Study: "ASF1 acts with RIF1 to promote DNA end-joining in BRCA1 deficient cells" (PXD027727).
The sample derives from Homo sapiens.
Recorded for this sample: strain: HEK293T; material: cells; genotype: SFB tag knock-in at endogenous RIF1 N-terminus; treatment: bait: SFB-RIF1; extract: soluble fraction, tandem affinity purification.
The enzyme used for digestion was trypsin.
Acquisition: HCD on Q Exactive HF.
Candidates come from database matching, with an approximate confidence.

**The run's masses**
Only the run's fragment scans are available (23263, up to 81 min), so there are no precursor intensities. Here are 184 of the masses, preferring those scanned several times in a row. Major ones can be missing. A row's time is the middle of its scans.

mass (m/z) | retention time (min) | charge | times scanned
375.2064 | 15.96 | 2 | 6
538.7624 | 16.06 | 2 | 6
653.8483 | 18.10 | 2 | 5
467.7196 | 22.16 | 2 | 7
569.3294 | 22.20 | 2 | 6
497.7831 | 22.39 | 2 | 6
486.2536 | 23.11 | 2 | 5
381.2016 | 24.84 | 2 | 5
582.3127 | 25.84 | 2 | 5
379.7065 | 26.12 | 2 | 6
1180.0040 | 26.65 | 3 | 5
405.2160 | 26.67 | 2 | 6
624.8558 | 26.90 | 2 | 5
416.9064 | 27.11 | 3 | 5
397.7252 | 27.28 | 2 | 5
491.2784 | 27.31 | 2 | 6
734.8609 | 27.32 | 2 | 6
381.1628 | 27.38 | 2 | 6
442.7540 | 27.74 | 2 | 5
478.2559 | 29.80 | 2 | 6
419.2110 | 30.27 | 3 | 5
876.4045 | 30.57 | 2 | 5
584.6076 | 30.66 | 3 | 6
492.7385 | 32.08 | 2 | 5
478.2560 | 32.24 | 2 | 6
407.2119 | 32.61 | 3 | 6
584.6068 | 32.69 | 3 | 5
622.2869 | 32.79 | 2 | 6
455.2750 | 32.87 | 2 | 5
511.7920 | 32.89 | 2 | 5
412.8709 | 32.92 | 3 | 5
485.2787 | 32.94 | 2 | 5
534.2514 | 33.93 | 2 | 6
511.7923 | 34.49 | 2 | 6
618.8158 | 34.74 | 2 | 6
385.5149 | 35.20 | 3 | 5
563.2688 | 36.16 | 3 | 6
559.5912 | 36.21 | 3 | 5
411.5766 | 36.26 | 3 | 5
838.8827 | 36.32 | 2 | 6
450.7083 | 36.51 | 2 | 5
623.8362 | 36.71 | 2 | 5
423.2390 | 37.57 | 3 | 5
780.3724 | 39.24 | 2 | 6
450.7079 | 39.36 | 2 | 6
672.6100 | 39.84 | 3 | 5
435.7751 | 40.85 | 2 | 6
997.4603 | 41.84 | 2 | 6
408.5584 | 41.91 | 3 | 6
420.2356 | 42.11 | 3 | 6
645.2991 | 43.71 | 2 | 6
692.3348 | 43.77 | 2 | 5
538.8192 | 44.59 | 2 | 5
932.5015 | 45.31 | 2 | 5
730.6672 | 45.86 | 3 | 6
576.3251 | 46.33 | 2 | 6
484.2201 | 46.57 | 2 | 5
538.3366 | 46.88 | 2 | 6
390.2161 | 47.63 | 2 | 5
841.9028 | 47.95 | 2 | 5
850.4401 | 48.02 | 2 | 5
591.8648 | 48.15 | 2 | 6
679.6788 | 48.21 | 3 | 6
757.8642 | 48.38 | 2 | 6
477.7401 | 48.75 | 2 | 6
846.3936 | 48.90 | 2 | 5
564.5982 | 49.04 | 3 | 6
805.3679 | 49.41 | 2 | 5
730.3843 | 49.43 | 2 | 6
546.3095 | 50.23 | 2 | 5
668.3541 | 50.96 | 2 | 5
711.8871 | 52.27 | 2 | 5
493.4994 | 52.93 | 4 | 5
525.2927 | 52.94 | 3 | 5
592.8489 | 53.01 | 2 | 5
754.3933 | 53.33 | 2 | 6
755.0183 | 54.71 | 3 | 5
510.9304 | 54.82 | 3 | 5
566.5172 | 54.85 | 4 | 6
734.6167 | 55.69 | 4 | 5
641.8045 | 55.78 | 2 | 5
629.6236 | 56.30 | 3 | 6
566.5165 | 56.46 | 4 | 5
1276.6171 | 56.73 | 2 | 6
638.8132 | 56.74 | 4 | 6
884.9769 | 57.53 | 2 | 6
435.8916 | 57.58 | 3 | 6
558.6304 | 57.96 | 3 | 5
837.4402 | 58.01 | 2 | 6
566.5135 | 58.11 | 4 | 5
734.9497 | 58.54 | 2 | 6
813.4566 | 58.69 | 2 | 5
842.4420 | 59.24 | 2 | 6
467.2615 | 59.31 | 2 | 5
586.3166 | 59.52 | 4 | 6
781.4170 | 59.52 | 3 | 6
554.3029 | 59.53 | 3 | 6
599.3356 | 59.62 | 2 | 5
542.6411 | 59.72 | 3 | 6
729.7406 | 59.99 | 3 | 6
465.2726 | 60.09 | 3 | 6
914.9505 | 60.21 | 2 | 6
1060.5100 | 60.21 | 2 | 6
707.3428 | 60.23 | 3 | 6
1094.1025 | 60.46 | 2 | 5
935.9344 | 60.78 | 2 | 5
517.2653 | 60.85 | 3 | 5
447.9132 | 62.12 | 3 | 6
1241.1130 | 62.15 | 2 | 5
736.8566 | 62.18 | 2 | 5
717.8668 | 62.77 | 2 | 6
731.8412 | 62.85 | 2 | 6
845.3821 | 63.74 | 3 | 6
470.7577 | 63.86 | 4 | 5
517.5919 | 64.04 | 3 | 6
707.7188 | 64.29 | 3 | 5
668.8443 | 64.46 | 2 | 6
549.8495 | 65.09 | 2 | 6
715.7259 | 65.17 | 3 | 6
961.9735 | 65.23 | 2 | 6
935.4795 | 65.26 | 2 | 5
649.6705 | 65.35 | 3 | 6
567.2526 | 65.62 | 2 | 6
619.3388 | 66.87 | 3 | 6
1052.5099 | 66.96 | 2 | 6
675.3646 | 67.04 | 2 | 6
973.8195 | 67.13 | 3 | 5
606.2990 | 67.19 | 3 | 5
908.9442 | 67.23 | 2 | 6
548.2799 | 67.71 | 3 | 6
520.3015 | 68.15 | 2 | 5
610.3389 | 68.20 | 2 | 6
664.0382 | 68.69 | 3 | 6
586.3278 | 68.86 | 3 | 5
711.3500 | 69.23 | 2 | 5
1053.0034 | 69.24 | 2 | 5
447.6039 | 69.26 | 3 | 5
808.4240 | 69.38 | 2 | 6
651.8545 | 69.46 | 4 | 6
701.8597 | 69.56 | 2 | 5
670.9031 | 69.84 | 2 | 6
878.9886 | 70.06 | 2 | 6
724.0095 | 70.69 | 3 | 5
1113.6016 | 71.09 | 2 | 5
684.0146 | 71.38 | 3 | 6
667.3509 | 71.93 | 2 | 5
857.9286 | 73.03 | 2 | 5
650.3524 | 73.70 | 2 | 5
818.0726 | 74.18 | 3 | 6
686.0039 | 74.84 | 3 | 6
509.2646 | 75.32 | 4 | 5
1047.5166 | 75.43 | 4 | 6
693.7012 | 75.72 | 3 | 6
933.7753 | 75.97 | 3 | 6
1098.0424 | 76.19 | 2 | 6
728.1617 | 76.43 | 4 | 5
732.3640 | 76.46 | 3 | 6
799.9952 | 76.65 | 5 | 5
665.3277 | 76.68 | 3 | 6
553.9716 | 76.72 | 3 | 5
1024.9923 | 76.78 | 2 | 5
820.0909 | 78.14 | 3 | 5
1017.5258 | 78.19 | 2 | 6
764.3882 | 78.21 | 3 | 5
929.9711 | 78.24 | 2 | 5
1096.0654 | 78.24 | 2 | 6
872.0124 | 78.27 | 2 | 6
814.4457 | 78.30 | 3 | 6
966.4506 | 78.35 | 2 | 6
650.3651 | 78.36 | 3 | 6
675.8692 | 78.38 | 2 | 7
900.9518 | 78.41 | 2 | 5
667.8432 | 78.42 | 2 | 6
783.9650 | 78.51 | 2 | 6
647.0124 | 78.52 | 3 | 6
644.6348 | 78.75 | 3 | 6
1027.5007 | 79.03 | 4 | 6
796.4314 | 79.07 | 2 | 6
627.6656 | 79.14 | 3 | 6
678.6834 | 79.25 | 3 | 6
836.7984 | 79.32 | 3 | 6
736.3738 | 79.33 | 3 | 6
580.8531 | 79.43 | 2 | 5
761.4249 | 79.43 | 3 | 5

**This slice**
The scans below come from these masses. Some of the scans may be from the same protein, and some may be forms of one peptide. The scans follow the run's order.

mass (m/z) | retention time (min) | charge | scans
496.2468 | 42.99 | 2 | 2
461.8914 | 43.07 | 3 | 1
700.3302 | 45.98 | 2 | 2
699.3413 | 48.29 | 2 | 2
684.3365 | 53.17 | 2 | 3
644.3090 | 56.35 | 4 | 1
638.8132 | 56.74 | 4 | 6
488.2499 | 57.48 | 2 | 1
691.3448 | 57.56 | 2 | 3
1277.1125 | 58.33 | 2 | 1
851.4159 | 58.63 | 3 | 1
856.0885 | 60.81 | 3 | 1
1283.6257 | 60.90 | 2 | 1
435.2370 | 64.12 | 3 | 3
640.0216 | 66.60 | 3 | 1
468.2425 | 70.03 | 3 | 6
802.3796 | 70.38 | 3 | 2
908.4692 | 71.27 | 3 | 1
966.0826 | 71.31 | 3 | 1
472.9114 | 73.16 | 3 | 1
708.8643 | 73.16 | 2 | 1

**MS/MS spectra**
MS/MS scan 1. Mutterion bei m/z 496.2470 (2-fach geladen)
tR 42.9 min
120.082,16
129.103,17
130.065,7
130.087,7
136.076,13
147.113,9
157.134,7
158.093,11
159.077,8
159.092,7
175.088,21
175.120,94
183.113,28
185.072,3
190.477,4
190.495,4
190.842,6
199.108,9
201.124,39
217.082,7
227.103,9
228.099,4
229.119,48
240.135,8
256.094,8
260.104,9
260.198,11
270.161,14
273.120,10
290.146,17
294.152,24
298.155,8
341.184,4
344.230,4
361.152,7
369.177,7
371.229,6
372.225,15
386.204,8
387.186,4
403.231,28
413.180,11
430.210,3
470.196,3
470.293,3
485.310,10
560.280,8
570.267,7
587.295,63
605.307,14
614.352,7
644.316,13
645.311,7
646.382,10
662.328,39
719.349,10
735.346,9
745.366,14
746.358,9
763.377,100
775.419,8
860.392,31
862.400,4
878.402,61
Suggested sequence: IDTGW(ox)LDR [probable, 90%]
Annotation: 175.120 -> y1, 290.146 -> y2, 403.231 -> y3, 605.307 -> y4, 662.328 -> y5, 763.377 -> y6, 878.402 -> y7, 229.119 -> b2, 387.186 -> b4, 158.093 -> y1-NH3, 273.120 -> y2-NH3, 386.204 -> y3-NH3, 587.295 -> y4-H2O, 294.152 -> y4-H2O++, 644.316 -> y5-H2O, 745.366 -> y6-H2O, 860.392 -> y7-H2O, 369.177 -> b4-H2O, 201.124 -> a2, 159.077 -> TG internal, 217.082 -> DT internal, 260.104 -> GW(ox) internal, 361.152 -> TGW(ox) internal, 159.092 -> immonium W

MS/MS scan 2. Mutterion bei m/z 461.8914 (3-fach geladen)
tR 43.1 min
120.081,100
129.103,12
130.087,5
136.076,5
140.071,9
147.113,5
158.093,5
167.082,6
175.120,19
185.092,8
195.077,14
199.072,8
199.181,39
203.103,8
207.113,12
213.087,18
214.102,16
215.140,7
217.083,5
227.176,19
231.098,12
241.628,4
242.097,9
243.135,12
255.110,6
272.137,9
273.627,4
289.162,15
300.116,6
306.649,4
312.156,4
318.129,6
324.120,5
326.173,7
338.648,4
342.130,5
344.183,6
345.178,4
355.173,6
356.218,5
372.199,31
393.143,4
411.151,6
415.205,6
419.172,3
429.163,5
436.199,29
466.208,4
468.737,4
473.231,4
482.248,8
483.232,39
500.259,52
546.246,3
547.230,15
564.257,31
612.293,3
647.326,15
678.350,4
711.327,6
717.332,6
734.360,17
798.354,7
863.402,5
Suggested sequence: LLETESFQM(ox)NR [secure, 99%]
Annotation: 175.120 -> y1, 289.162 -> y2, 436.199 -> y3, 564.257 -> y4, 711.327 -> y5, 798.354 -> y6, 227.176 -> b2, 356.218 -> b3, 158.093 -> y1-NH3, 272.137 -> y2-NH3, 372.199 -> y3-CH4SO, 419.172 -> y3-NH3, 500.259 -> y4-CH4SO, 546.246 -> y4-H2O, 547.230 -> y4-NH3, 647.326 -> y5-CH4SO, 734.360 -> y6-CH4SO, 863.402 -> y7-CH4SO, 199.181 -> a2, 318.129 -> TES internal, 326.173 -> LET-H2O internal, 344.183 -> LET internal, 120.081 -> immonium F

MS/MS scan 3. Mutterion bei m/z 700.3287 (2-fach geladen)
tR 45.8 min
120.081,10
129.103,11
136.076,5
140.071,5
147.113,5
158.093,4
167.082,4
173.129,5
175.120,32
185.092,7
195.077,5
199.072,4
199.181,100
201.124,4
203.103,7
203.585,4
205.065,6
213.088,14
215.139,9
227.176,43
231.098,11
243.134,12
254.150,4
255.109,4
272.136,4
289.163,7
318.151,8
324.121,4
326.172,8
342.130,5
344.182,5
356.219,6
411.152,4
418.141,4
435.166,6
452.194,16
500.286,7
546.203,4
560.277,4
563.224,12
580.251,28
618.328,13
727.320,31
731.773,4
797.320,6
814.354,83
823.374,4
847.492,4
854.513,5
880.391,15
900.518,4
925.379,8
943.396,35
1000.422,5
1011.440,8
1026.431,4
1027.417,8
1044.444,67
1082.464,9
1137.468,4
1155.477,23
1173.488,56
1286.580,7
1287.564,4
Relative to scan 2, this peptide measures about 15.99 Da heavier. The peaks in common include that scan's b2, b3, y1 and y2. Moved by the same mass: scan 2's y3 to 452.194, y4 to 580.251, y5 to 727.320, y6 to 814.354.
Suggested sequence: LLETESFQM(diox)NR [probable, 90%]
Annotation: 175.120 -> y1, 289.163 -> y2, 452.194 -> y3, 580.251 -> y4, 727.320 -> y5, 814.354 -> y6, 943.396 -> y7, 1044.444 -> y8, 1173.488 -> y9, 1286.580 -> y10, 227.176 -> b2, 356.219 -> b3, 158.093 -> y1-NH3, 272.136 -> y2-NH3, 435.166 -> y3-NH3, 563.224 -> y4-NH3, 797.320 -> y6-NH3, 925.379 -> y7-H2O, 1026.431 -> y8-H2O, 1027.417 -> y8-NH3, 1155.477 -> y9-H2O, 199.181 -> a2, 203.103 -> ET-CO internal, 213.088 -> ET-H2O internal, 215.139 -> LE-CO internal, 231.098 -> ET internal, 243.134 -> LE internal, 326.172 -> LET-H2O internal, 344.182 -> LET internal, 120.081 -> immonium F

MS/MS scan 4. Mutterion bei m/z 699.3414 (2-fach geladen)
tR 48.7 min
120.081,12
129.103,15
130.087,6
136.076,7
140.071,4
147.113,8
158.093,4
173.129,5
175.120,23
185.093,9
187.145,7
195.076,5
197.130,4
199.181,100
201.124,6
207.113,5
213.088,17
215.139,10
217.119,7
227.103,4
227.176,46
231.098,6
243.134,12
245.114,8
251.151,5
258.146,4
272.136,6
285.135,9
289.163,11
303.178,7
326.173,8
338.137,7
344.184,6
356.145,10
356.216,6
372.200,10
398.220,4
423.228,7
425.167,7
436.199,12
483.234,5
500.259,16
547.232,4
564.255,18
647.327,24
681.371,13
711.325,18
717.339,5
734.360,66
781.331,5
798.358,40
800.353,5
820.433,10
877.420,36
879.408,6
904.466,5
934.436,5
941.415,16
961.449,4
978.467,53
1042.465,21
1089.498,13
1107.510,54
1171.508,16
Compared with scan 2, the neutral mass is about 14.02 Da heavier. The peaks in common include that scan's b2, b3, y1, y2, y3, y4, y5 and y6.
Suggested sequence: LLETE(me)SFQM(ox)NR [probable, 90%]
Annotation: 175.120 -> y1, 289.163 -> y2, 436.199 -> y3, 564.255 -> y4, 711.325 -> y5, 798.358 -> y6, 941.415 -> y7, 1042.465 -> y8, 1171.508 -> y9, 227.176 -> b2, 356.216 -> b3, 158.093 -> y1-NH3, 272.136 -> y2-NH3, 372.200 -> y3-CH4SO, 500.259 -> y4-CH4SO, 547.232 -> y4-NH3, 647.327 -> y5-CH4SO, 734.360 -> y6-CH4SO, 781.331 -> y6-NH3, 877.420 -> y7-CH4SO, 978.467 -> y8-CH4SO, 1107.510 -> y9-CH4SO, 199.181 -> a2, 326.173 -> LET-H2O internal, 344.184 -> LET internal, 120.081 -> immonium F

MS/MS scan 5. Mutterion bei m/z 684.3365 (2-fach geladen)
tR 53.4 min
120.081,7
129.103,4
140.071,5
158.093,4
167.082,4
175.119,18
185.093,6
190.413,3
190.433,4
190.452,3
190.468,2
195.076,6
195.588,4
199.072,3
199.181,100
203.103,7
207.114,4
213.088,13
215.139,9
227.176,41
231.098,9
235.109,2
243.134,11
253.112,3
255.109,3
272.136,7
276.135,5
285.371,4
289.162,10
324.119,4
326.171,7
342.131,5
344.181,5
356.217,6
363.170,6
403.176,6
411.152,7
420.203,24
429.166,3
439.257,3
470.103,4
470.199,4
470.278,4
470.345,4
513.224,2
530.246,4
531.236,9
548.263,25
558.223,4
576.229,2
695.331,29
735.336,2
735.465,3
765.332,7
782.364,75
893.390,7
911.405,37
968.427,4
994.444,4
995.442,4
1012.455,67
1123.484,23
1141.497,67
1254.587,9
Against scan 2, this peptide measures about 15.99 Da lighter. Recurring here: scan 2's b2, b3, y1 and y2. Shifted by that mass: that scan's y3 to 420.203, y4 to 548.263, y5 to 695.331, y6 to 782.364.
Suggested sequence: LLETESFQMNR [secure, 99%]
Annotation: 175.119 -> y1, 289.162 -> y2, 420.203 -> y3, 548.263 -> y4, 695.331 -> y5, 782.364 -> y6, 911.405 -> y7, 1012.455 -> y8, 1141.497 -> y9, 1254.587 -> y10, 227.176 -> b2, 356.217 -> b3, 158.093 -> y1-NH3, 272.136 -> y2-NH3, 403.176 -> y3-NH3, 531.236 -> y4-NH3, 765.332 -> y6-NH3, 893.390 -> y7-H2O, 994.444 -> y8-H2O, 1123.484 -> y9-H2O, 439.257 -> b4-H2O, 199.181 -> a2, 203.103 -> ET-CO internal, 207.114 -> SF-CO internal, 213.088 -> ET-H2O internal, 215.139 -> LE-CO internal, 231.098 -> ET internal, 235.109 -> SF internal, 243.134 -> LE internal, 276.135 -> FQ internal, 326.171 -> LET-H2O internal, 344.181 -> LET internal, 363.170 -> SFQ internal, 120.081 -> immonium F, 995.442 -> y8-H2O 13C

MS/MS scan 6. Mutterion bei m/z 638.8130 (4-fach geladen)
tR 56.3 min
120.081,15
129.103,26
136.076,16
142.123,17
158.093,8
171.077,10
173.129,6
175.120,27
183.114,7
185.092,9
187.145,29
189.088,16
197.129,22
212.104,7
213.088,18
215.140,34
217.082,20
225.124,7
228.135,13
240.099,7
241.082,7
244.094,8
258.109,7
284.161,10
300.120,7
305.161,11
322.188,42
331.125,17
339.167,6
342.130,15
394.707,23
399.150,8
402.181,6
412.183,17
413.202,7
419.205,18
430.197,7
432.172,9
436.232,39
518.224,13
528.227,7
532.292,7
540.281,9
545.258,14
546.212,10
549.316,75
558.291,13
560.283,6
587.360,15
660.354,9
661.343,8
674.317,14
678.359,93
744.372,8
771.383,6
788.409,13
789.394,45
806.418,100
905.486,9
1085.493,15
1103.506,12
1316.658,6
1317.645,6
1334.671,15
Suggested sequence: ITSENPDEGFKPSSGTVQELNFR [probable, 90%]
Annotation: 175.120 -> y1, 322.188 -> y2, 436.232 -> y3, 549.316 -> y4, 678.359 -> y5, 806.418 -> y6, 905.486 -> y7, 1334.671 -> y12, 215.140 -> b2, 545.258 -> b5, 158.093 -> y1-NH3, 305.161 -> y2-NH3, 419.205 -> y3-NH3, 532.292 -> y4-NH3, 660.354 -> y5-H2O, 788.409 -> y6-H2O, 789.394 -> y6-NH3, 394.707 -> y6-H2O++, 1316.658 -> y12-H2O, 1317.645 -> y12-NH3, 197.129 -> b2-H2O, 284.161 -> b3-H2O, 413.202 -> b4-H2O, 528.227 -> b5-NH3, 187.145 -> a2, 171.077 -> TS-H2O internal, 185.092 -> PS internal, 189.088 -> TS internal, 212.104 -> NP internal, 213.088 -> PD internal, 217.082 -> SE internal, 228.135 -> VQ internal, 240.099 -> QE-H2O internal, 244.094 -> EN internal, 258.109 -> QE internal, 331.125 -> SEN internal, 342.130 -> PDE internal, 399.150 -> PDEG internal, 430.197 -> PSSGT internal, 432.172 -> TSEN internal, 674.317 -> PDEGFK internal, 120.081 -> immonium F

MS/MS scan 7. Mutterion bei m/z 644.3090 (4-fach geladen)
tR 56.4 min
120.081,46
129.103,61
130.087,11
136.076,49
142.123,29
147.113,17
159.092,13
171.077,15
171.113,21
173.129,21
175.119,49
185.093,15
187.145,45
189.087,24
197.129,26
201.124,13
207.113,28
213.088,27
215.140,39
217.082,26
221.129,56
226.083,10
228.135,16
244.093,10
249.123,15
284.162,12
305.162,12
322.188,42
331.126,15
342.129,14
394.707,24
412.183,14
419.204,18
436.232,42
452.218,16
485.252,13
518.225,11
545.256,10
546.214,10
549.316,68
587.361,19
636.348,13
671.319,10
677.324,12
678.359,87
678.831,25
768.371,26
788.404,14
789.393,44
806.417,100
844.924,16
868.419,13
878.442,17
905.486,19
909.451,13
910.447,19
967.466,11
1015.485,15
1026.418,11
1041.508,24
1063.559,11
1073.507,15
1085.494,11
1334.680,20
Relative to scan 6, the neutral mass is about 21.98 Da heavier. The peaks in common include scan 6's y1, y2, y3, y4, y5, y6, y7 and y12.
Suggested sequence: ITSENPDEGFKPSSGTVQELNFR with a sodium ion in place of a proton (+21.982 Da); the site is not settled [probable, 90%]
Annotation: 175.119 -> y1, 322.188 -> y2, 436.232 -> y3, 549.316 -> y4, 678.359 -> y5, 806.417 -> y6, 905.486 -> y7, 1063.559 -> y9, 1334.680 -> y12, 909.451 -> y16++, 1015.485 -> y18++, 677.324 -> y18+++, 215.140 -> b2, 545.256 -> b5, 305.162 -> y2-NH3, 419.204 -> y3-NH3, 788.404 -> y6-H2O, 789.393 -> y6-NH3, 394.707 -> y6-H2O++, 197.129 -> b2-H2O, 284.162 -> b3-H2O, 187.145 -> a2, 171.077 -> TS-H2O internal, 173.129 -> TV-CO internal, 185.093 -> PS internal, 189.087 -> TS internal, 201.124 -> TV internal, 213.088 -> PD internal, 217.082 -> SE internal, 226.083 -> EN-H2O internal, 228.135 -> VQ internal, 244.093 -> EN internal, 331.126 -> SEN internal, 120.081 -> immonium F

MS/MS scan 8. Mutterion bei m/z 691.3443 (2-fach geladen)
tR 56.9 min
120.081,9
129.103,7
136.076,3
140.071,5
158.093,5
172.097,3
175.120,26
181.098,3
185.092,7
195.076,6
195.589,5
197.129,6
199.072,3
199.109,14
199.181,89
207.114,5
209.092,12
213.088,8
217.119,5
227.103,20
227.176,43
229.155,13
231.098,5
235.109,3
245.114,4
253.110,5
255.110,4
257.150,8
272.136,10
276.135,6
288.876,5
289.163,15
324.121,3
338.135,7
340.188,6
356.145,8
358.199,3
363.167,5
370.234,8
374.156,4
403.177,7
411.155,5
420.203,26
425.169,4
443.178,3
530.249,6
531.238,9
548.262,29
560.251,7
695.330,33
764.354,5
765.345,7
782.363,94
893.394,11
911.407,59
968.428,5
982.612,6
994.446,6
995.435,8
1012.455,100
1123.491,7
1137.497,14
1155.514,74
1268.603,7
Against scan 5, this peptide measures about 14.02 Da heavier. The peaks in common include scan 5's y1, y2, y3, y4, y5, y6, y7 and y8. Shifted by that mass: that scan's b3 to 370.234, y9 to 1155.514, y10 to 1268.603.
Suggested sequence: LLE(me)TESFQMNR [probable, 90%]
Annotation: 175.120 -> y1, 289.163 -> y2, 420.203 -> y3, 548.262 -> y4, 695.330 -> y5, 782.363 -> y6, 911.407 -> y7, 1012.455 -> y8, 1155.514 -> y9, 1268.603 -> y10, 227.176 -> b2, 370.234 -> b3, 158.093 -> y1-NH3, 272.136 -> y2-NH3, 403.177 -> y3-NH3, 530.249 -> y4-H2O, 531.238 -> y4-NH3, 764.354 -> y6-H2O, 893.394 -> y7-H2O, 994.446 -> y8-H2O, 995.435 -> y8-NH3, 1137.497 -> y9-H2O, 199.181 -> a2, 207.114 -> SF-CO internal, 213.088 -> TE-H2O internal, 217.119 -> E(me)T-CO internal, 227.103 -> E(me)T-H2O internal, 229.155 -> LE(me)-CO internal, 231.098 -> TE internal, 235.109 -> SF internal, 245.114 -> E(me)T internal, 257.150 -> LE(me) internal, 276.135 -> FQ internal, 340.188 -> LE(me)T-H2O internal, 356.145 -> E(me)TE-H2O internal, 358.199 -> LE(me)T internal, 363.167 -> SFQ internal, 374.156 -> E(me)TE internal, 120.081 -> immonium F

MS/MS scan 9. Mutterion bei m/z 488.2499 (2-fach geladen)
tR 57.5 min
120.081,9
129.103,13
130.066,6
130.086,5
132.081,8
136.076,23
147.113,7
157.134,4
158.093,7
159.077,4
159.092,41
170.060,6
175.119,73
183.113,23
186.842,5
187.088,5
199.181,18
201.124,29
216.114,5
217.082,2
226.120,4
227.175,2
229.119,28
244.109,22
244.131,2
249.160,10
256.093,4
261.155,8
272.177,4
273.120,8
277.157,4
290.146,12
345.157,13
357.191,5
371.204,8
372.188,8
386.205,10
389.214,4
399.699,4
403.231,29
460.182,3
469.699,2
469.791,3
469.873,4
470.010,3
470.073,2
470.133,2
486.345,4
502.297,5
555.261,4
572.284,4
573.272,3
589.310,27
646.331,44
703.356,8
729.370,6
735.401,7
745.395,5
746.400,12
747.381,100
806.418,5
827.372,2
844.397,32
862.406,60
Against scan 1, the neutral mass is about 15.99 Da lighter. Shared peaks include that scan's b2, y1, y2 and y3. Moved by the same mass: scan 1's y4 to 589.310, y5 to 646.331, y6 to 747.381, y7 to 862.406.
Suggested sequence: IDTGWLDR [secure, 99%]
Annotation: 175.119 -> y1, 290.146 -> y2, 403.231 -> y3, 589.310 -> y4, 646.331 -> y5, 747.381 -> y6, 862.406 -> y7, 229.119 -> b2, 573.272 -> b5, 158.093 -> y1-NH3, 273.120 -> y2-NH3, 386.205 -> y3-NH3, 572.284 -> y4-NH3, 729.370 -> y6-H2O, 844.397 -> y7-H2O, 555.261 -> b5-H2O, 201.124 -> a2, 159.077 -> TG internal, 216.114 -> GW-CO internal, 217.082 -> DT internal, 244.109 -> GW internal, 345.157 -> TGW internal, 357.191 -> GWL internal, 460.182 -> DTGW internal, 159.092 -> immonium W

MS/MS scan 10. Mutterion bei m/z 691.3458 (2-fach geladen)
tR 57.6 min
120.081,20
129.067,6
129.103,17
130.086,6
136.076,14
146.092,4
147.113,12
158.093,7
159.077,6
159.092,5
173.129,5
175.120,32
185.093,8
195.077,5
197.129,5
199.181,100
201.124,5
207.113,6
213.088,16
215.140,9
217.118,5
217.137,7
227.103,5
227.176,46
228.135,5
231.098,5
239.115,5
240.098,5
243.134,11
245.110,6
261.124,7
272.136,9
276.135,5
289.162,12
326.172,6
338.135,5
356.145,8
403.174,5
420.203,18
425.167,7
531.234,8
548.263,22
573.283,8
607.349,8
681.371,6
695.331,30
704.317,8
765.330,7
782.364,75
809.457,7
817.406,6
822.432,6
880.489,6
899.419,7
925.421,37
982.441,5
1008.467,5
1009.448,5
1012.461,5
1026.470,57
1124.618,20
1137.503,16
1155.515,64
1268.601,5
The same precursor as scan 8. A modification may sit on another residue here, which would move the fragments between the two sites. Shared peaks include scan 8's y1, y2, y3, y4, y5, y6, y9 and y10.
Suggested sequence: LLETE(me)SFQMNR [probable, 90%]
Annotation: 175.120 -> y1, 289.162 -> y2, 420.203 -> y3, 548.263 -> y4, 695.331 -> y5, 782.364 -> y6, 925.421 -> y7, 1026.470 -> y8, 1155.515 -> y9, 1268.601 -> y10, 227.176 -> b2, 158.093 -> y1-NH3, 272.136 -> y2-NH3, 403.174 -> y3-NH3, 531.234 -> y4-NH3, 765.330 -> y6-NH3, 1008.467 -> y8-H2O, 1009.448 -> y8-NH3, 1137.503 -> y9-H2O, 199.181 -> a2, 213.088 -> ET-H2O internal, 215.140 -> LE-CO internal, 231.098 -> ET internal, 243.134 -> LE internal, 276.135 -> FQ internal, 120.081 -> immonium F

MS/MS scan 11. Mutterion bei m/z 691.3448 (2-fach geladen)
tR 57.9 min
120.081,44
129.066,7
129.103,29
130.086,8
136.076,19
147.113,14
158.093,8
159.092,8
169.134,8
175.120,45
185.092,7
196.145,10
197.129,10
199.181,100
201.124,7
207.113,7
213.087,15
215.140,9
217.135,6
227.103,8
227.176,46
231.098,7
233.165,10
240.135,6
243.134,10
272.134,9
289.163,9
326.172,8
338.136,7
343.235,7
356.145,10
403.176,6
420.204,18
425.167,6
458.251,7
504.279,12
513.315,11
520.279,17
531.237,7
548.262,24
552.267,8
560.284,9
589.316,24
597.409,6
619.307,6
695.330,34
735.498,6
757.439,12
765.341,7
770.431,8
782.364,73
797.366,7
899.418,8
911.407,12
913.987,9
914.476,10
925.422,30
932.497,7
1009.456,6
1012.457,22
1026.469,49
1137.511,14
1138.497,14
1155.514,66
Same precursor as scan 8. A modification may sit on another residue here, which would move the fragments between the two sites. Recurring here: that scan's b2, y1, y2, y3, y4, y5, y6 and y9.
Suggested sequence: LLETE(me)SFQMNR [favoured, 70%]; alternatively LLE(me)TESFQMNR [outside chance, 20%]
Annotation for the leading candidate: 175.120 -> y1, 289.163 -> y2, 420.204 -> y3, 548.262 -> y4, 695.330 -> y5, 782.364 -> y6, 925.422 -> y7, 1026.469 -> y8, 1155.514 -> y9, 227.176 -> b2, 158.093 -> y1-NH3, 272.134 -> y2-NH3, 403.176 -> y3-NH3, 531.237 -> y4-NH3, 765.341 -> y6-NH3, 1137.511 -> y9-H2O, 199.181 -> a2, 213.087 -> ET-H2O internal, 215.140 -> LE-CO internal, 231.098 -> ET internal, 243.134 -> LE internal, 120.081 -> immonium F

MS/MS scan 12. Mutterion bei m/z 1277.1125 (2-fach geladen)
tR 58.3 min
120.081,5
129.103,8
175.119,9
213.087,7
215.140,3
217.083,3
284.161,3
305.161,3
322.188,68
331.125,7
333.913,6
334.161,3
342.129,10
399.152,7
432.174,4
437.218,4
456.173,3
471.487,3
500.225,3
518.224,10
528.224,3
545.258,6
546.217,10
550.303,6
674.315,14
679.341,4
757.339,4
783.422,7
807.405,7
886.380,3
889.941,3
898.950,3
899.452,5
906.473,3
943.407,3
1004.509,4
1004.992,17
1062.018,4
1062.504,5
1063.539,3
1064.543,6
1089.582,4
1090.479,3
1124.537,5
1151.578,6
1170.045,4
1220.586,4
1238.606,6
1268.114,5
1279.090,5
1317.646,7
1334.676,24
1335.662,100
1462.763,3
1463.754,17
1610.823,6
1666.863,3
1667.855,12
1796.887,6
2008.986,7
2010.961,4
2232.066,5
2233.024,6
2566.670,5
Against scan 6, the neutral mass is about 0.99 Da heavier. Shared peaks include scan 6's b2, b5, y1 and y2. Shifted by that mass: scan 6's y3 to 437.218, y4 to 550.303, y5 to 679.341, y6 to 807.405, y7 to 906.473.
Suggested sequence: ITSENPDEGFKPSSGTVQELN(deam)FR [secure, 99%]
Annotation: 175.119 -> y1, 322.188 -> y2, 437.218 -> y3, 550.303 -> y4, 679.341 -> y5, 807.405 -> y6, 906.473 -> y7, 1064.543 -> y9, 1151.578 -> y10, 1238.606 -> y11, 1335.662 -> y12, 1463.754 -> y13, 1610.823 -> y14, 1667.855 -> y15, 1796.887 -> y16, 898.950 -> y16++, 2008.986 -> y18, 1004.992 -> y18++, 1062.018 -> y19++, 1170.045 -> y21++, 1220.586 -> y22++, 215.140 -> b2, 545.258 -> b5, 757.339 -> b7, 886.380 -> b8, 943.407 -> b9, 1090.479 -> b10, 2232.066 -> b21, 305.161 -> y2-NH3, 1317.646 -> y12-H2O, 889.941 -> y16-H2O++, 284.161 -> b3-H2O, 1268.114 -> precursor-H2O++, 213.087 -> PD internal, 217.083 -> SE internal, 331.125 -> SEN internal, 342.129 -> PDE internal, 399.152 -> PDEG internal, 432.174 -> TSEN internal, 456.173 -> ENPD internal, 674.315 -> PDEGFK internal, 120.081 -> immonium F, 899.452 -> y16++ 13C

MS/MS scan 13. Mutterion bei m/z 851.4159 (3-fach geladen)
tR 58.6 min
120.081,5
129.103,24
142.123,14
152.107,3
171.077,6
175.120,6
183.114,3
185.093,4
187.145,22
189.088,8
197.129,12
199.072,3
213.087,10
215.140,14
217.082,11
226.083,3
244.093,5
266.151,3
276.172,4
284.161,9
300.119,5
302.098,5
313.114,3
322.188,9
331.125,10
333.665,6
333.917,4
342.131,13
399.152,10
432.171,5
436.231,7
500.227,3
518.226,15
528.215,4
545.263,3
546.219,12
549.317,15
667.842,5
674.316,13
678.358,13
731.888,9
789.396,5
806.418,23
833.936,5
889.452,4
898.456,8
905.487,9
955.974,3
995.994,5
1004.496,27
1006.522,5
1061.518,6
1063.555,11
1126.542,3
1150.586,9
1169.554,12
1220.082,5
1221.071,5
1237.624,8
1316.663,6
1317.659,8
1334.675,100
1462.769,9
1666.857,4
The same neutral mass as scan 6, at another charge, but 2 min later. Recurring here: that scan's y1, y2, y3, y4, y5, y6, y7 and y12.
Suggested sequence: ITSENPDEGFKPSSGTVQELNFR [secure, 99%]
Annotation: 175.120 -> y1, 322.188 -> y2, 436.231 -> y3, 549.317 -> y4, 678.358 -> y5, 806.418 -> y6, 905.487 -> y7, 1063.555 -> y9, 1150.586 -> y10, 1237.624 -> y11, 1334.675 -> y12, 667.842 -> y12++, 1462.769 -> y13, 731.888 -> y13++, 1666.857 -> y15, 833.936 -> y15++, 898.456 -> y16++, 955.974 -> y17++, 1004.496 -> y18++, 1061.518 -> y19++, 1169.554 -> y21++, 1220.082 -> y22++, 215.140 -> b2, 545.263 -> b5, 789.396 -> y6-NH3, 1316.663 -> y12-H2O, 1317.659 -> y12-NH3, 889.452 -> y16-H2O++, 197.129 -> b2-H2O, 284.161 -> b3-H2O, 187.145 -> a2, 171.077 -> TS-H2O internal, 185.093 -> PS internal, 189.088 -> TS internal, 199.072 -> SE-H2O internal, 213.087 -> PD internal, 217.082 -> SE internal, 226.083 -> EN-H2O internal, 244.093 -> EN internal, 276.172 -> FK internal, 302.098 -> DEG internal, 313.114 -> SEN-H2O internal, 331.125 -> SEN internal, 342.131 -> PDE internal, 399.152 -> PDEG internal, 432.171 -> TSEN internal, 546.219 -> PDEGF internal, 674.316 -> PDEGFK internal, 120.081 -> immonium F

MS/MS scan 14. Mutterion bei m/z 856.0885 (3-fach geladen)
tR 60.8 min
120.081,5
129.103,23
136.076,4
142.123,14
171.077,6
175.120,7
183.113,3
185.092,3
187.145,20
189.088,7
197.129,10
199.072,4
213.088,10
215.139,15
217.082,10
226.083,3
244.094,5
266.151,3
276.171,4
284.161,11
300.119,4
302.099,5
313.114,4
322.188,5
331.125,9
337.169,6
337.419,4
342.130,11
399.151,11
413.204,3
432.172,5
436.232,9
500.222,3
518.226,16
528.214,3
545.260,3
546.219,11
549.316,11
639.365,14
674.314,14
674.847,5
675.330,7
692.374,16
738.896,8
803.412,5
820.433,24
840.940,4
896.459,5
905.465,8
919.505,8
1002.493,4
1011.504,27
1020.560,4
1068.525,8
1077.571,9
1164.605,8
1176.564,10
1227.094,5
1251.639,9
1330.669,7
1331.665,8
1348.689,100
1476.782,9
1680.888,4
Relative to scan 13, this peptide measures about 14.02 Da heavier. Recurring here: that scan's b2, b5, y1, y2, y3 and y4. Moved by the same mass: that scan's y5 to 692.374, y6 to 820.433, y7 to 919.505, y9 to 1077.571, y10 to 1164.605.
Suggested sequence: ITSENPDEGFKPSSGTVQE(me)LNFR [probable, 90%]
Annotation: 175.120 -> y1, 322.188 -> y2, 436.232 -> y3, 549.316 -> y4, 692.374 -> y5, 820.433 -> y6, 919.505 -> y7, 1020.560 -> y8, 1077.571 -> y9, 1164.605 -> y10, 1251.639 -> y11, 1348.689 -> y12, 674.847 -> y12++, 1476.782 -> y13, 738.896 -> y13++, 1680.888 -> y15, 840.940 -> y15++, 905.465 -> y16++, 1011.504 -> y18++, 1068.525 -> y19++, 1176.564 -> y21++, 1227.094 -> y22++, 215.139 -> b2, 545.260 -> b5, 803.412 -> y6-NH3, 1330.669 -> y12-H2O, 1331.665 -> y12-NH3, 896.459 -> y16-H2O++, 1002.493 -> y18-H2O++, 197.129 -> b2-H2O, 284.161 -> b3-H2O, 413.204 -> b4-H2O, 187.145 -> a2, 171.077 -> TS-H2O internal, 185.092 -> PS internal, 189.088 -> TS internal, 199.072 -> SE-H2O internal, 213.088 -> PD internal, 217.082 -> SE internal, 226.083 -> EN-H2O internal, 244.094 -> EN internal, 276.171 -> FK internal, 302.099 -> DEG internal, 313.114 -> SEN-H2O internal, 331.125 -> SEN internal, 342.130 -> PDE internal, 399.151 -> PDEG internal, 432.172 -> TSEN internal, 546.219 -> PDEGF internal, 674.314 -> PDEGFK internal, 120.081 -> immonium F

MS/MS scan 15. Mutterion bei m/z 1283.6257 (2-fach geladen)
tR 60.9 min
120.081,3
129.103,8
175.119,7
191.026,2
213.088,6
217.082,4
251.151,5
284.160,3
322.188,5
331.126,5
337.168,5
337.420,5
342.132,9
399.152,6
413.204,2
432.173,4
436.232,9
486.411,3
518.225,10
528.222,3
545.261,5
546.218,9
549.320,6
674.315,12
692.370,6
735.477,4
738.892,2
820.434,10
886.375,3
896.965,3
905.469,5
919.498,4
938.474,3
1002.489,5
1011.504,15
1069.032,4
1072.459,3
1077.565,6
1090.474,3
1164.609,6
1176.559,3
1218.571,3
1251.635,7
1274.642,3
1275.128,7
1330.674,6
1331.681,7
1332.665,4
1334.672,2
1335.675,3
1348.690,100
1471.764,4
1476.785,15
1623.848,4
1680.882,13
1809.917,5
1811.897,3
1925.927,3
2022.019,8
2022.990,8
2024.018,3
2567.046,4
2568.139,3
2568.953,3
Same neutral mass as scan 14, at another charge and at about the same time. The peaks in common include scan 14's y11, y12, y13, y13++, y15, y16++, y18++ and y21++.
Suggested sequence: ITSENPDEGFKPSSGTVQE(me)LNFR [probable, 90%]
Annotation: 175.119 -> y1, 322.188 -> y2, 436.232 -> y3, 549.320 -> y4, 692.370 -> y5, 820.434 -> y6, 919.498 -> y7, 1077.565 -> y9, 1164.609 -> y10, 1251.635 -> y11, 1348.690 -> y12, 1476.785 -> y13, 738.892 -> y13++, 1623.848 -> y14, 1680.882 -> y15, 1809.917 -> y16, 905.469 -> y16++, 2022.019 -> y18, 1011.504 -> y18++, 1176.559 -> y21++, 545.261 -> b5, 886.375 -> b8, 1090.474 -> b10, 1218.571 -> b11, 1330.674 -> y12-H2O, 1331.681 -> y12-NH3, 1002.489 -> y18-H2O++, 284.160 -> b3-H2O, 413.204 -> b4-H2O, 528.222 -> b5-NH3, 1072.459 -> b10-H2O, 1274.642 -> precursor-H2O++, 1275.128 -> precursor-NH3++, 213.088 -> PD internal, 217.082 -> SE internal, 331.126 -> SEN internal, 342.132 -> PDE internal, 399.152 -> PDEG internal, 432.173 -> TSEN internal, 546.218 -> PDEGF internal, 674.315 -> PDEGFK internal, 120.081 -> immonium F

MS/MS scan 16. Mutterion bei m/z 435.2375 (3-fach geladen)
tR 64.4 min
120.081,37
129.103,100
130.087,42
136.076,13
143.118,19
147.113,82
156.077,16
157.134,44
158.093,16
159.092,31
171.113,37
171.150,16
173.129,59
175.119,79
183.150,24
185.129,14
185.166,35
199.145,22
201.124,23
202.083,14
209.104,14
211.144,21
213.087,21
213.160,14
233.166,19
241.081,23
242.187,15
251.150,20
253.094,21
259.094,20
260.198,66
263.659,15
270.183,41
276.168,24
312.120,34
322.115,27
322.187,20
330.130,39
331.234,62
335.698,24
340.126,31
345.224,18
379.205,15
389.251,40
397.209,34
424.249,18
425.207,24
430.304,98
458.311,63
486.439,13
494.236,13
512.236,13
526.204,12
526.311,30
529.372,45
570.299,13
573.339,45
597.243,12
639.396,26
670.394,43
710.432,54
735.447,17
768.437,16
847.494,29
Suggested sequence: EEAISNMVVALK [secure, 99%]
Annotation: 147.113 -> y1, 260.198 -> y2, 331.234 -> y3, 430.304 -> y4, 529.372 -> y5, 259.094 -> b2, 330.130 -> b3, 129.103 -> y1-H2O, 130.087 -> y1-NH3, 242.187 -> y2-H2O, 241.081 -> b2-H2O, 312.120 -> b3-H2O, 425.207 -> b4-H2O, 512.236 -> b5-H2O, 270.183 -> VVA internal

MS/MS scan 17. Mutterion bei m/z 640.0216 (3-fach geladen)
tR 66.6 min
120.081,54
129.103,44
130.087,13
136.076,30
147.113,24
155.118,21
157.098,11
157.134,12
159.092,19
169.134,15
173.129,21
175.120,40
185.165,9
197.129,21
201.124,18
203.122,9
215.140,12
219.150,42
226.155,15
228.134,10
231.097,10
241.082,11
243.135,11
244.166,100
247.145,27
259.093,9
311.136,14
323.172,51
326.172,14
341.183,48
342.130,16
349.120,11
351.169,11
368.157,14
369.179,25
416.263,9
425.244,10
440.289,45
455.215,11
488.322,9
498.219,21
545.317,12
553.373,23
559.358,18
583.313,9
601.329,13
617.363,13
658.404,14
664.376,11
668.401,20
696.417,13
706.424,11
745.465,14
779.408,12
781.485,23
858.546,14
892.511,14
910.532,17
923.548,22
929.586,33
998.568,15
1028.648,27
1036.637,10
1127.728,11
Suggested sequence: EEAISNM(ox)VVALKELSIR [probable, 90%]
Annotation: 175.120 -> y1, 488.322 -> y4, 617.363 -> y5, 745.465 -> y6, 858.546 -> y7, 929.586 -> y8, 1028.648 -> y9, 1127.728 -> y10, 259.093 -> b2, 241.082 -> b2-H2O, 231.097 -> a2

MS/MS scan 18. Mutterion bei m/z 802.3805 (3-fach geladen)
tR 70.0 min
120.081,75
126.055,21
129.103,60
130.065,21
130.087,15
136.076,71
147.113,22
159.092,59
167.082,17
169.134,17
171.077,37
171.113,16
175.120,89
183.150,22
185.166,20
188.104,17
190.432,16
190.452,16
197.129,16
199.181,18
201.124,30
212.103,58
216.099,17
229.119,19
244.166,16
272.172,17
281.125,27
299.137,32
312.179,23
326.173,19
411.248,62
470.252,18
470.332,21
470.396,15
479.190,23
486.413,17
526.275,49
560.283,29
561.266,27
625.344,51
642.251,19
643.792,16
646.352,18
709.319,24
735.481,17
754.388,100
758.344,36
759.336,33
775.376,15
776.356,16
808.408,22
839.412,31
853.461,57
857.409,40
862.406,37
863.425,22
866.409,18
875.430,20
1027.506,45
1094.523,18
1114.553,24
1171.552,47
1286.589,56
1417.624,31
Suggested sequence: QSPNSYVVIMN[+0.9840]GSC[+71.0371]VEVDVHR [probable, 90%]
Annotation: 175.120 -> y1, 312.179 -> y2, 411.248 -> y3, 526.275 -> y4, 625.344 -> y5, 754.388 -> y6, 853.461 -> y7, 1027.506 -> y8, 1171.552 -> y10, 1286.589 -> y11, 643.792 -> y11++, 1417.624 -> y12, 709.319 -> y12++, 216.099 -> b2, 776.356 -> b7, 875.430 -> b8, 758.344 -> b7-H2O, 759.336 -> b7-NH3, 857.409 -> b8-H2O, 188.104 -> a2, 201.124 -> VE-CO internal, 212.103 -> PN internal, 229.119 -> VE internal, 281.125 -> SPN-H2O internal, 299.137 -> SPN internal, 561.266 -> PNSYV internal, 136.076 -> immonium Y

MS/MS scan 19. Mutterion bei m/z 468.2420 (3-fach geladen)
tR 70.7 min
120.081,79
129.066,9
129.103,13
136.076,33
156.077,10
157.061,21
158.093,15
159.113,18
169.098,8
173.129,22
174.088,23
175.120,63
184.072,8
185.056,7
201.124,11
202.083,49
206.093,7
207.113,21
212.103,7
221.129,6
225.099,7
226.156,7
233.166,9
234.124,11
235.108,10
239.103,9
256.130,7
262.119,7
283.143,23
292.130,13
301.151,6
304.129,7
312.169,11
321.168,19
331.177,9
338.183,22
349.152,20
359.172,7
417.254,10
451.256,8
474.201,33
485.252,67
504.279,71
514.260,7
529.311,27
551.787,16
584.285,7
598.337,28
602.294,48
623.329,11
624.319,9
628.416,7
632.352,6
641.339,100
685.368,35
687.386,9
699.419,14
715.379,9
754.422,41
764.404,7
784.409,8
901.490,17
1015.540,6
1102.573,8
Suggested sequence: NSVSNFLHSLER [secure, 99%]
Annotation: 175.120 -> y1, 504.279 -> y4, 641.339 -> y5, 754.422 -> y6, 901.490 -> y7, 1015.540 -> y8, 1102.573 -> y9, 551.787 -> y9++, 202.083 -> b2, 301.151 -> b3, 158.093 -> y1-NH3, 623.329 -> y5-H2O, 312.169 -> y5-H2O++, 184.072 -> b2-H2O, 185.056 -> b2-NH3, 283.143 -> b3-H2O, 174.088 -> a2, 173.129 -> SL-CO internal, 201.124 -> SL internal, 225.099 -> HS internal, 234.124 -> NF-CO internal, 262.119 -> NF internal, 349.152 -> SNF internal, 120.081 -> immonium F
Probably mixed in: KPGGFDISLFYR/3 at m/z 467.25, with 226.156 -> b2, 338.183 -> y2, 485.252 -> y3, 598.337 -> y4, 602.294 -> b6, 685.368 -> y5, 715.379 -> b7

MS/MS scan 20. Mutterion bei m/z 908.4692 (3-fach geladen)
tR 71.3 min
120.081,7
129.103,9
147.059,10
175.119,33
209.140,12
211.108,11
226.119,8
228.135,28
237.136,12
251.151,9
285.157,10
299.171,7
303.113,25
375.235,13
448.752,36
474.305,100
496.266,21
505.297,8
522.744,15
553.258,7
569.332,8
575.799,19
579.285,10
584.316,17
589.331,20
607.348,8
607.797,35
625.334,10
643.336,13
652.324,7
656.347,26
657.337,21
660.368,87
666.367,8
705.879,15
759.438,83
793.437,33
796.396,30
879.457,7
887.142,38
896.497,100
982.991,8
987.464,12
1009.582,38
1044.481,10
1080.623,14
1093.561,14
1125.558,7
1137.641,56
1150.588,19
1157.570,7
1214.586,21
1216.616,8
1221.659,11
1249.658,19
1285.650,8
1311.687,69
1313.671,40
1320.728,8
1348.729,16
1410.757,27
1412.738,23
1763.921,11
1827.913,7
Suggested sequence: VQAERPDTM[+15.9949]LGVVC[+71.0371]GALHVADVSLR [probable, 90%]
Annotation: 175.119 -> y1, 375.235 -> y3, 474.305 -> y4, 589.331 -> y5, 660.368 -> y6, 759.438 -> y7, 896.497 -> y8, 448.752 -> y8++, 1009.582 -> y9, 505.297 -> y9++, 1080.623 -> y10, 1137.641 -> y11, 1311.687 -> y12, 656.347 -> y12++, 1410.757 -> y13, 705.879 -> y13++, 228.135 -> b2, 299.171 -> b3, 584.316 -> b5, 796.396 -> b7, 1044.481 -> b9, 522.744 -> b9++, 1157.570 -> b10, 579.285 -> b10++, 1214.586 -> b11, 607.797 -> b11++, 657.337 -> b12++, 1827.913 -> b17, 982.991 -> b18++, 1125.558 -> b21++, 211.108 -> b2-NH3, 1093.561 -> b10-CH4SO, 1150.588 -> b11-CH4SO, 1249.658 -> b12-CH4SO, 1348.729 -> b13-CH4SO, 1763.921 -> b17-CH4SO, 887.142 -> precursor-CH4SO+++, 209.140 -> HV-CO internal, 237.136 -> HV internal, 251.151 -> LH internal, 303.113 -> C[+71.0371]GA internal

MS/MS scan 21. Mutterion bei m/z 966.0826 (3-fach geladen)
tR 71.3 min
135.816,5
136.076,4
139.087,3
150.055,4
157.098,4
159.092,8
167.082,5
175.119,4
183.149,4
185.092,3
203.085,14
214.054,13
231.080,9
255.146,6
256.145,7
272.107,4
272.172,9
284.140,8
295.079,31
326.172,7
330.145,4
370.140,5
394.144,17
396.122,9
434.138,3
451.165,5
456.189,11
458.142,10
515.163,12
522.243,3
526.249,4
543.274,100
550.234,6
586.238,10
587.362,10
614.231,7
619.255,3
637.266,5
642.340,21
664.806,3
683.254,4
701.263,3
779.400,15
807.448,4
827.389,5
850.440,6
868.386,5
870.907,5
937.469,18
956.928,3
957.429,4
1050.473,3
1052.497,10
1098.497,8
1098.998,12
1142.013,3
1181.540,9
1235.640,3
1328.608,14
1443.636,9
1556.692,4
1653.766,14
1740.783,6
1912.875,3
Suggested sequence: M[+15.9949]M[+15.9949]YGVSPWGDSPIDFEDSAHVPC[+71.0371]PR [probable, 90%]
Annotation: 175.119 -> y1, 272.172 -> y2, 543.274 -> y4, 642.340 -> y5, 779.400 -> y6, 850.440 -> y7, 937.469 -> y8, 1052.497 -> y9, 1181.540 -> y10, 1328.608 -> y11, 664.806 -> y11++, 1443.636 -> y12, 1653.766 -> y14, 827.389 -> y14++, 870.907 -> y15++, 956.928 -> y17++, 1098.497 -> y19++, 1142.013 -> y20++, 295.079 -> b2, 458.142 -> b3, 515.163 -> b4, 614.231 -> b5, 701.263 -> b6, 255.146 -> y2-NH3, 526.249 -> y4-NH3, 231.080 -> b2-CH4SO, 394.144 -> b3-CH4SO, 451.165 -> b4-CH4SO, 550.234 -> b5-CH4SO, 637.266 -> b6-CH4SO, 683.254 -> b6-H2O, 586.238 -> a5, 157.098 -> GV internal, 167.082 -> SP-H2O internal, 185.092 -> SP internal, 256.145 -> PW-CO internal, 272.107 -> PC[+71.0371] internal, 284.140 -> PW internal, 326.172 -> PID internal, 456.189 -> PWGD internal, 136.076 -> immonium Y, 159.092 -> immonium W, 957.429 -> y17++ 13C, 1098.998 -> y19++ 13C

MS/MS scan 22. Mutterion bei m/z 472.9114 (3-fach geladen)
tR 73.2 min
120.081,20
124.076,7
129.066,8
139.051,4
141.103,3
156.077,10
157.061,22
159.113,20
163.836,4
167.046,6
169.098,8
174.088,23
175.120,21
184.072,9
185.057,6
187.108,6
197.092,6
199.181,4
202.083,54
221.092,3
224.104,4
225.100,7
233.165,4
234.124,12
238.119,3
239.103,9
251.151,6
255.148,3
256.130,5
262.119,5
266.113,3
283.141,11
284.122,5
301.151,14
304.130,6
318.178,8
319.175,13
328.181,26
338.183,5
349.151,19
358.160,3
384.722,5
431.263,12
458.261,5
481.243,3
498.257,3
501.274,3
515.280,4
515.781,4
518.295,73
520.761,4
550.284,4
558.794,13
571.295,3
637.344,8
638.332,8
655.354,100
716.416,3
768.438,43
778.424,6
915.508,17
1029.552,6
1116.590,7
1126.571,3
Relative to scan 19, the neutral mass is about 14.01 Da heavier. Shared peaks include scan 19's b2, b3 and y1. Moved by the same mass: that scan's y4 to 518.295, y5 to 655.354, y6 to 768.438, y7 to 915.508, y8 to 1029.552.
Suggested sequence: NSVSNFLHSLE(me)R [probable, 90%]
Annotation: 175.120 -> y1, 318.178 -> y2, 431.263 -> y3, 518.295 -> y4, 655.354 -> y5, 328.181 -> y5++, 768.438 -> y6, 384.722 -> y6++, 915.508 -> y7, 458.261 -> y7++, 1029.552 -> y8, 515.280 -> y8++, 1116.590 -> y9, 558.794 -> y9++, 202.083 -> b2, 301.151 -> b3, 550.284 -> b10++, 501.274 -> y4-NH3, 637.344 -> y5-H2O, 638.332 -> y5-NH3, 319.175 -> y5-H2O++, 184.072 -> b2-H2O, 185.057 -> b2-NH3, 283.141 -> b3-H2O, 284.122 -> b3-NH3, 174.088 -> a2, 159.113 -> SV-CO internal, 169.098 -> SV-H2O internal, 187.108 -> SV internal, 225.100 -> HS internal, 234.124 -> NF-CO internal, 251.151 -> LH internal, 262.119 -> NF internal, 338.183 -> LHS internal, 349.151 -> SNF internal, 481.243 -> HSLE(me) internal, 120.081 -> immonium F, 515.781 -> y8++ 13C

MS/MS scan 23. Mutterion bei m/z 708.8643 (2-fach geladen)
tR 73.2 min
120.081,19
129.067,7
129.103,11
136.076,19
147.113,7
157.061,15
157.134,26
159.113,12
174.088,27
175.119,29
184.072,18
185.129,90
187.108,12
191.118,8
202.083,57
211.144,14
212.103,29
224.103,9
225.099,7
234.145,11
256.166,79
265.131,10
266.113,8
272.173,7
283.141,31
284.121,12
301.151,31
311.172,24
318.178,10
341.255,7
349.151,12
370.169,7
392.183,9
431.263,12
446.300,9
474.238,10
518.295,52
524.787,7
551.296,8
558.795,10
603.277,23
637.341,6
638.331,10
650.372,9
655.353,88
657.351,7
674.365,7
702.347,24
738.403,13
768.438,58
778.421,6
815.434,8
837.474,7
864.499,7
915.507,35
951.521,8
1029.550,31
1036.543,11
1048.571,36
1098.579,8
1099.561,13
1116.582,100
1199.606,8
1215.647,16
The same neutral mass as scan 22, in a different charge state and at about the same time. Shared peaks include scan 22's y3, y4, y5, y6, y7, y8, y9 and y9++.
Suggested sequence: NSVSNFLHSLE(me)R [probable, 90%]
Annotation: 175.119 -> y1, 318.178 -> y2, 431.263 -> y3, 518.295 -> y4, 655.353 -> y5, 768.438 -> y6, 915.507 -> y7, 1029.550 -> y8, 1116.582 -> y9, 558.795 -> y9++, 1215.647 -> y10, 202.083 -> b2, 301.151 -> b3, 1099.561 -> b10, 637.341 -> y5-H2O, 638.331 -> y5-NH3, 1098.579 -> y9-H2O, 184.072 -> b2-H2O, 283.141 -> b3-H2O, 284.121 -> b3-NH3, 370.169 -> b4-H2O, 174.088 -> a2, 159.113 -> SV-CO internal, 187.108 -> SV internal, 225.099 -> HS internal, 349.151 -> SNF internal, 120.081 -> immonium F

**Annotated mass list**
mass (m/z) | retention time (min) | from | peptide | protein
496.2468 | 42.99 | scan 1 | IDTGW(ox)LDR | ACACA
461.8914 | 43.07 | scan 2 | LLETESFQM(ox)NR | ACACA
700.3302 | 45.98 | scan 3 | LLETESFQM(diox)NR | ACACA
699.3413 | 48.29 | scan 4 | LLETE(me)SFQM(ox)NR | ACACA
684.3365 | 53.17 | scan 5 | LLETESFQMNR | ACACA
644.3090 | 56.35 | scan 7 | ITSENPDEGFKPSSGTVQELNFR with a sodium ion in place of a proton (+21.982 Da); the site is not settled | ACACA (or a close relative)
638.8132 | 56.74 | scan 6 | ITSENPDEGFKPSSGTVQELNFR | ACACA (or a close relative)
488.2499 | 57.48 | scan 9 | IDTGWLDR | ACACA
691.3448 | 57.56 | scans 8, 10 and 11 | LLE(me)TESFQMNR | ACACA
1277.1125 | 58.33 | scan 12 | ITSENPDEGFKPSSGTVQELN(deam)FR | ACACA (or a close relative)
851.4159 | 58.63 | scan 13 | ITSENPDEGFKPSSGTVQELNFR | ACACA (or a close relative)
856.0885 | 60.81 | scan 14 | ITSENPDEGFKPSSGTVQE(me)LNFR | ACACA (or a close relative)
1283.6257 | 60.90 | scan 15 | ITSENPDEGFKPSSGTVQE(me)LNFR | ACACA (or a close relative)
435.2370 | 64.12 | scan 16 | EEAISNMVVALK | ACACA (or a close relative)
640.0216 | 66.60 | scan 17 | EEAISNM(ox)VVALKELSIR | ACACA (or a close relative)
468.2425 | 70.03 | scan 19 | NSVSNFLHSLER | ACACA
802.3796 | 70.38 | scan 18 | QSPNSYVVIMN[+0.9840]GSC[+71.0371]VEVDVHR | ACACA
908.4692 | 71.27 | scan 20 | VQAERPDTM[+15.9949]LGVVC[+71.0371]GALHVADVSLR | ACACA
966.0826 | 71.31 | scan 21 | M[+15.9949]M[+15.9949]YGVSPWGDSPIDFEDSAHVPC[+71.0371]PR | ACACA
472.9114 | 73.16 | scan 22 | NSVSNFLHSLE(me)R | ACACA
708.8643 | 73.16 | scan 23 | NSVSNFLHSLE(me)R | ACACA

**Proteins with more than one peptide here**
- Scans 1, 2, 3, 4, 5, 6, 7, 8, 9, 10, 11, 12, 13, 14, 15, 16, 17, 18, 19, 20, 21, 22 and 23: 9 peptides of Acetyl-CoA carboxylase 1 (ACACA, Q13085). These scans cover residues 478-502, 510-532, 568-584, 597-615, 621-657 and 688-708 of its 2346 residues. 3 of the peptides could also come from a close relative.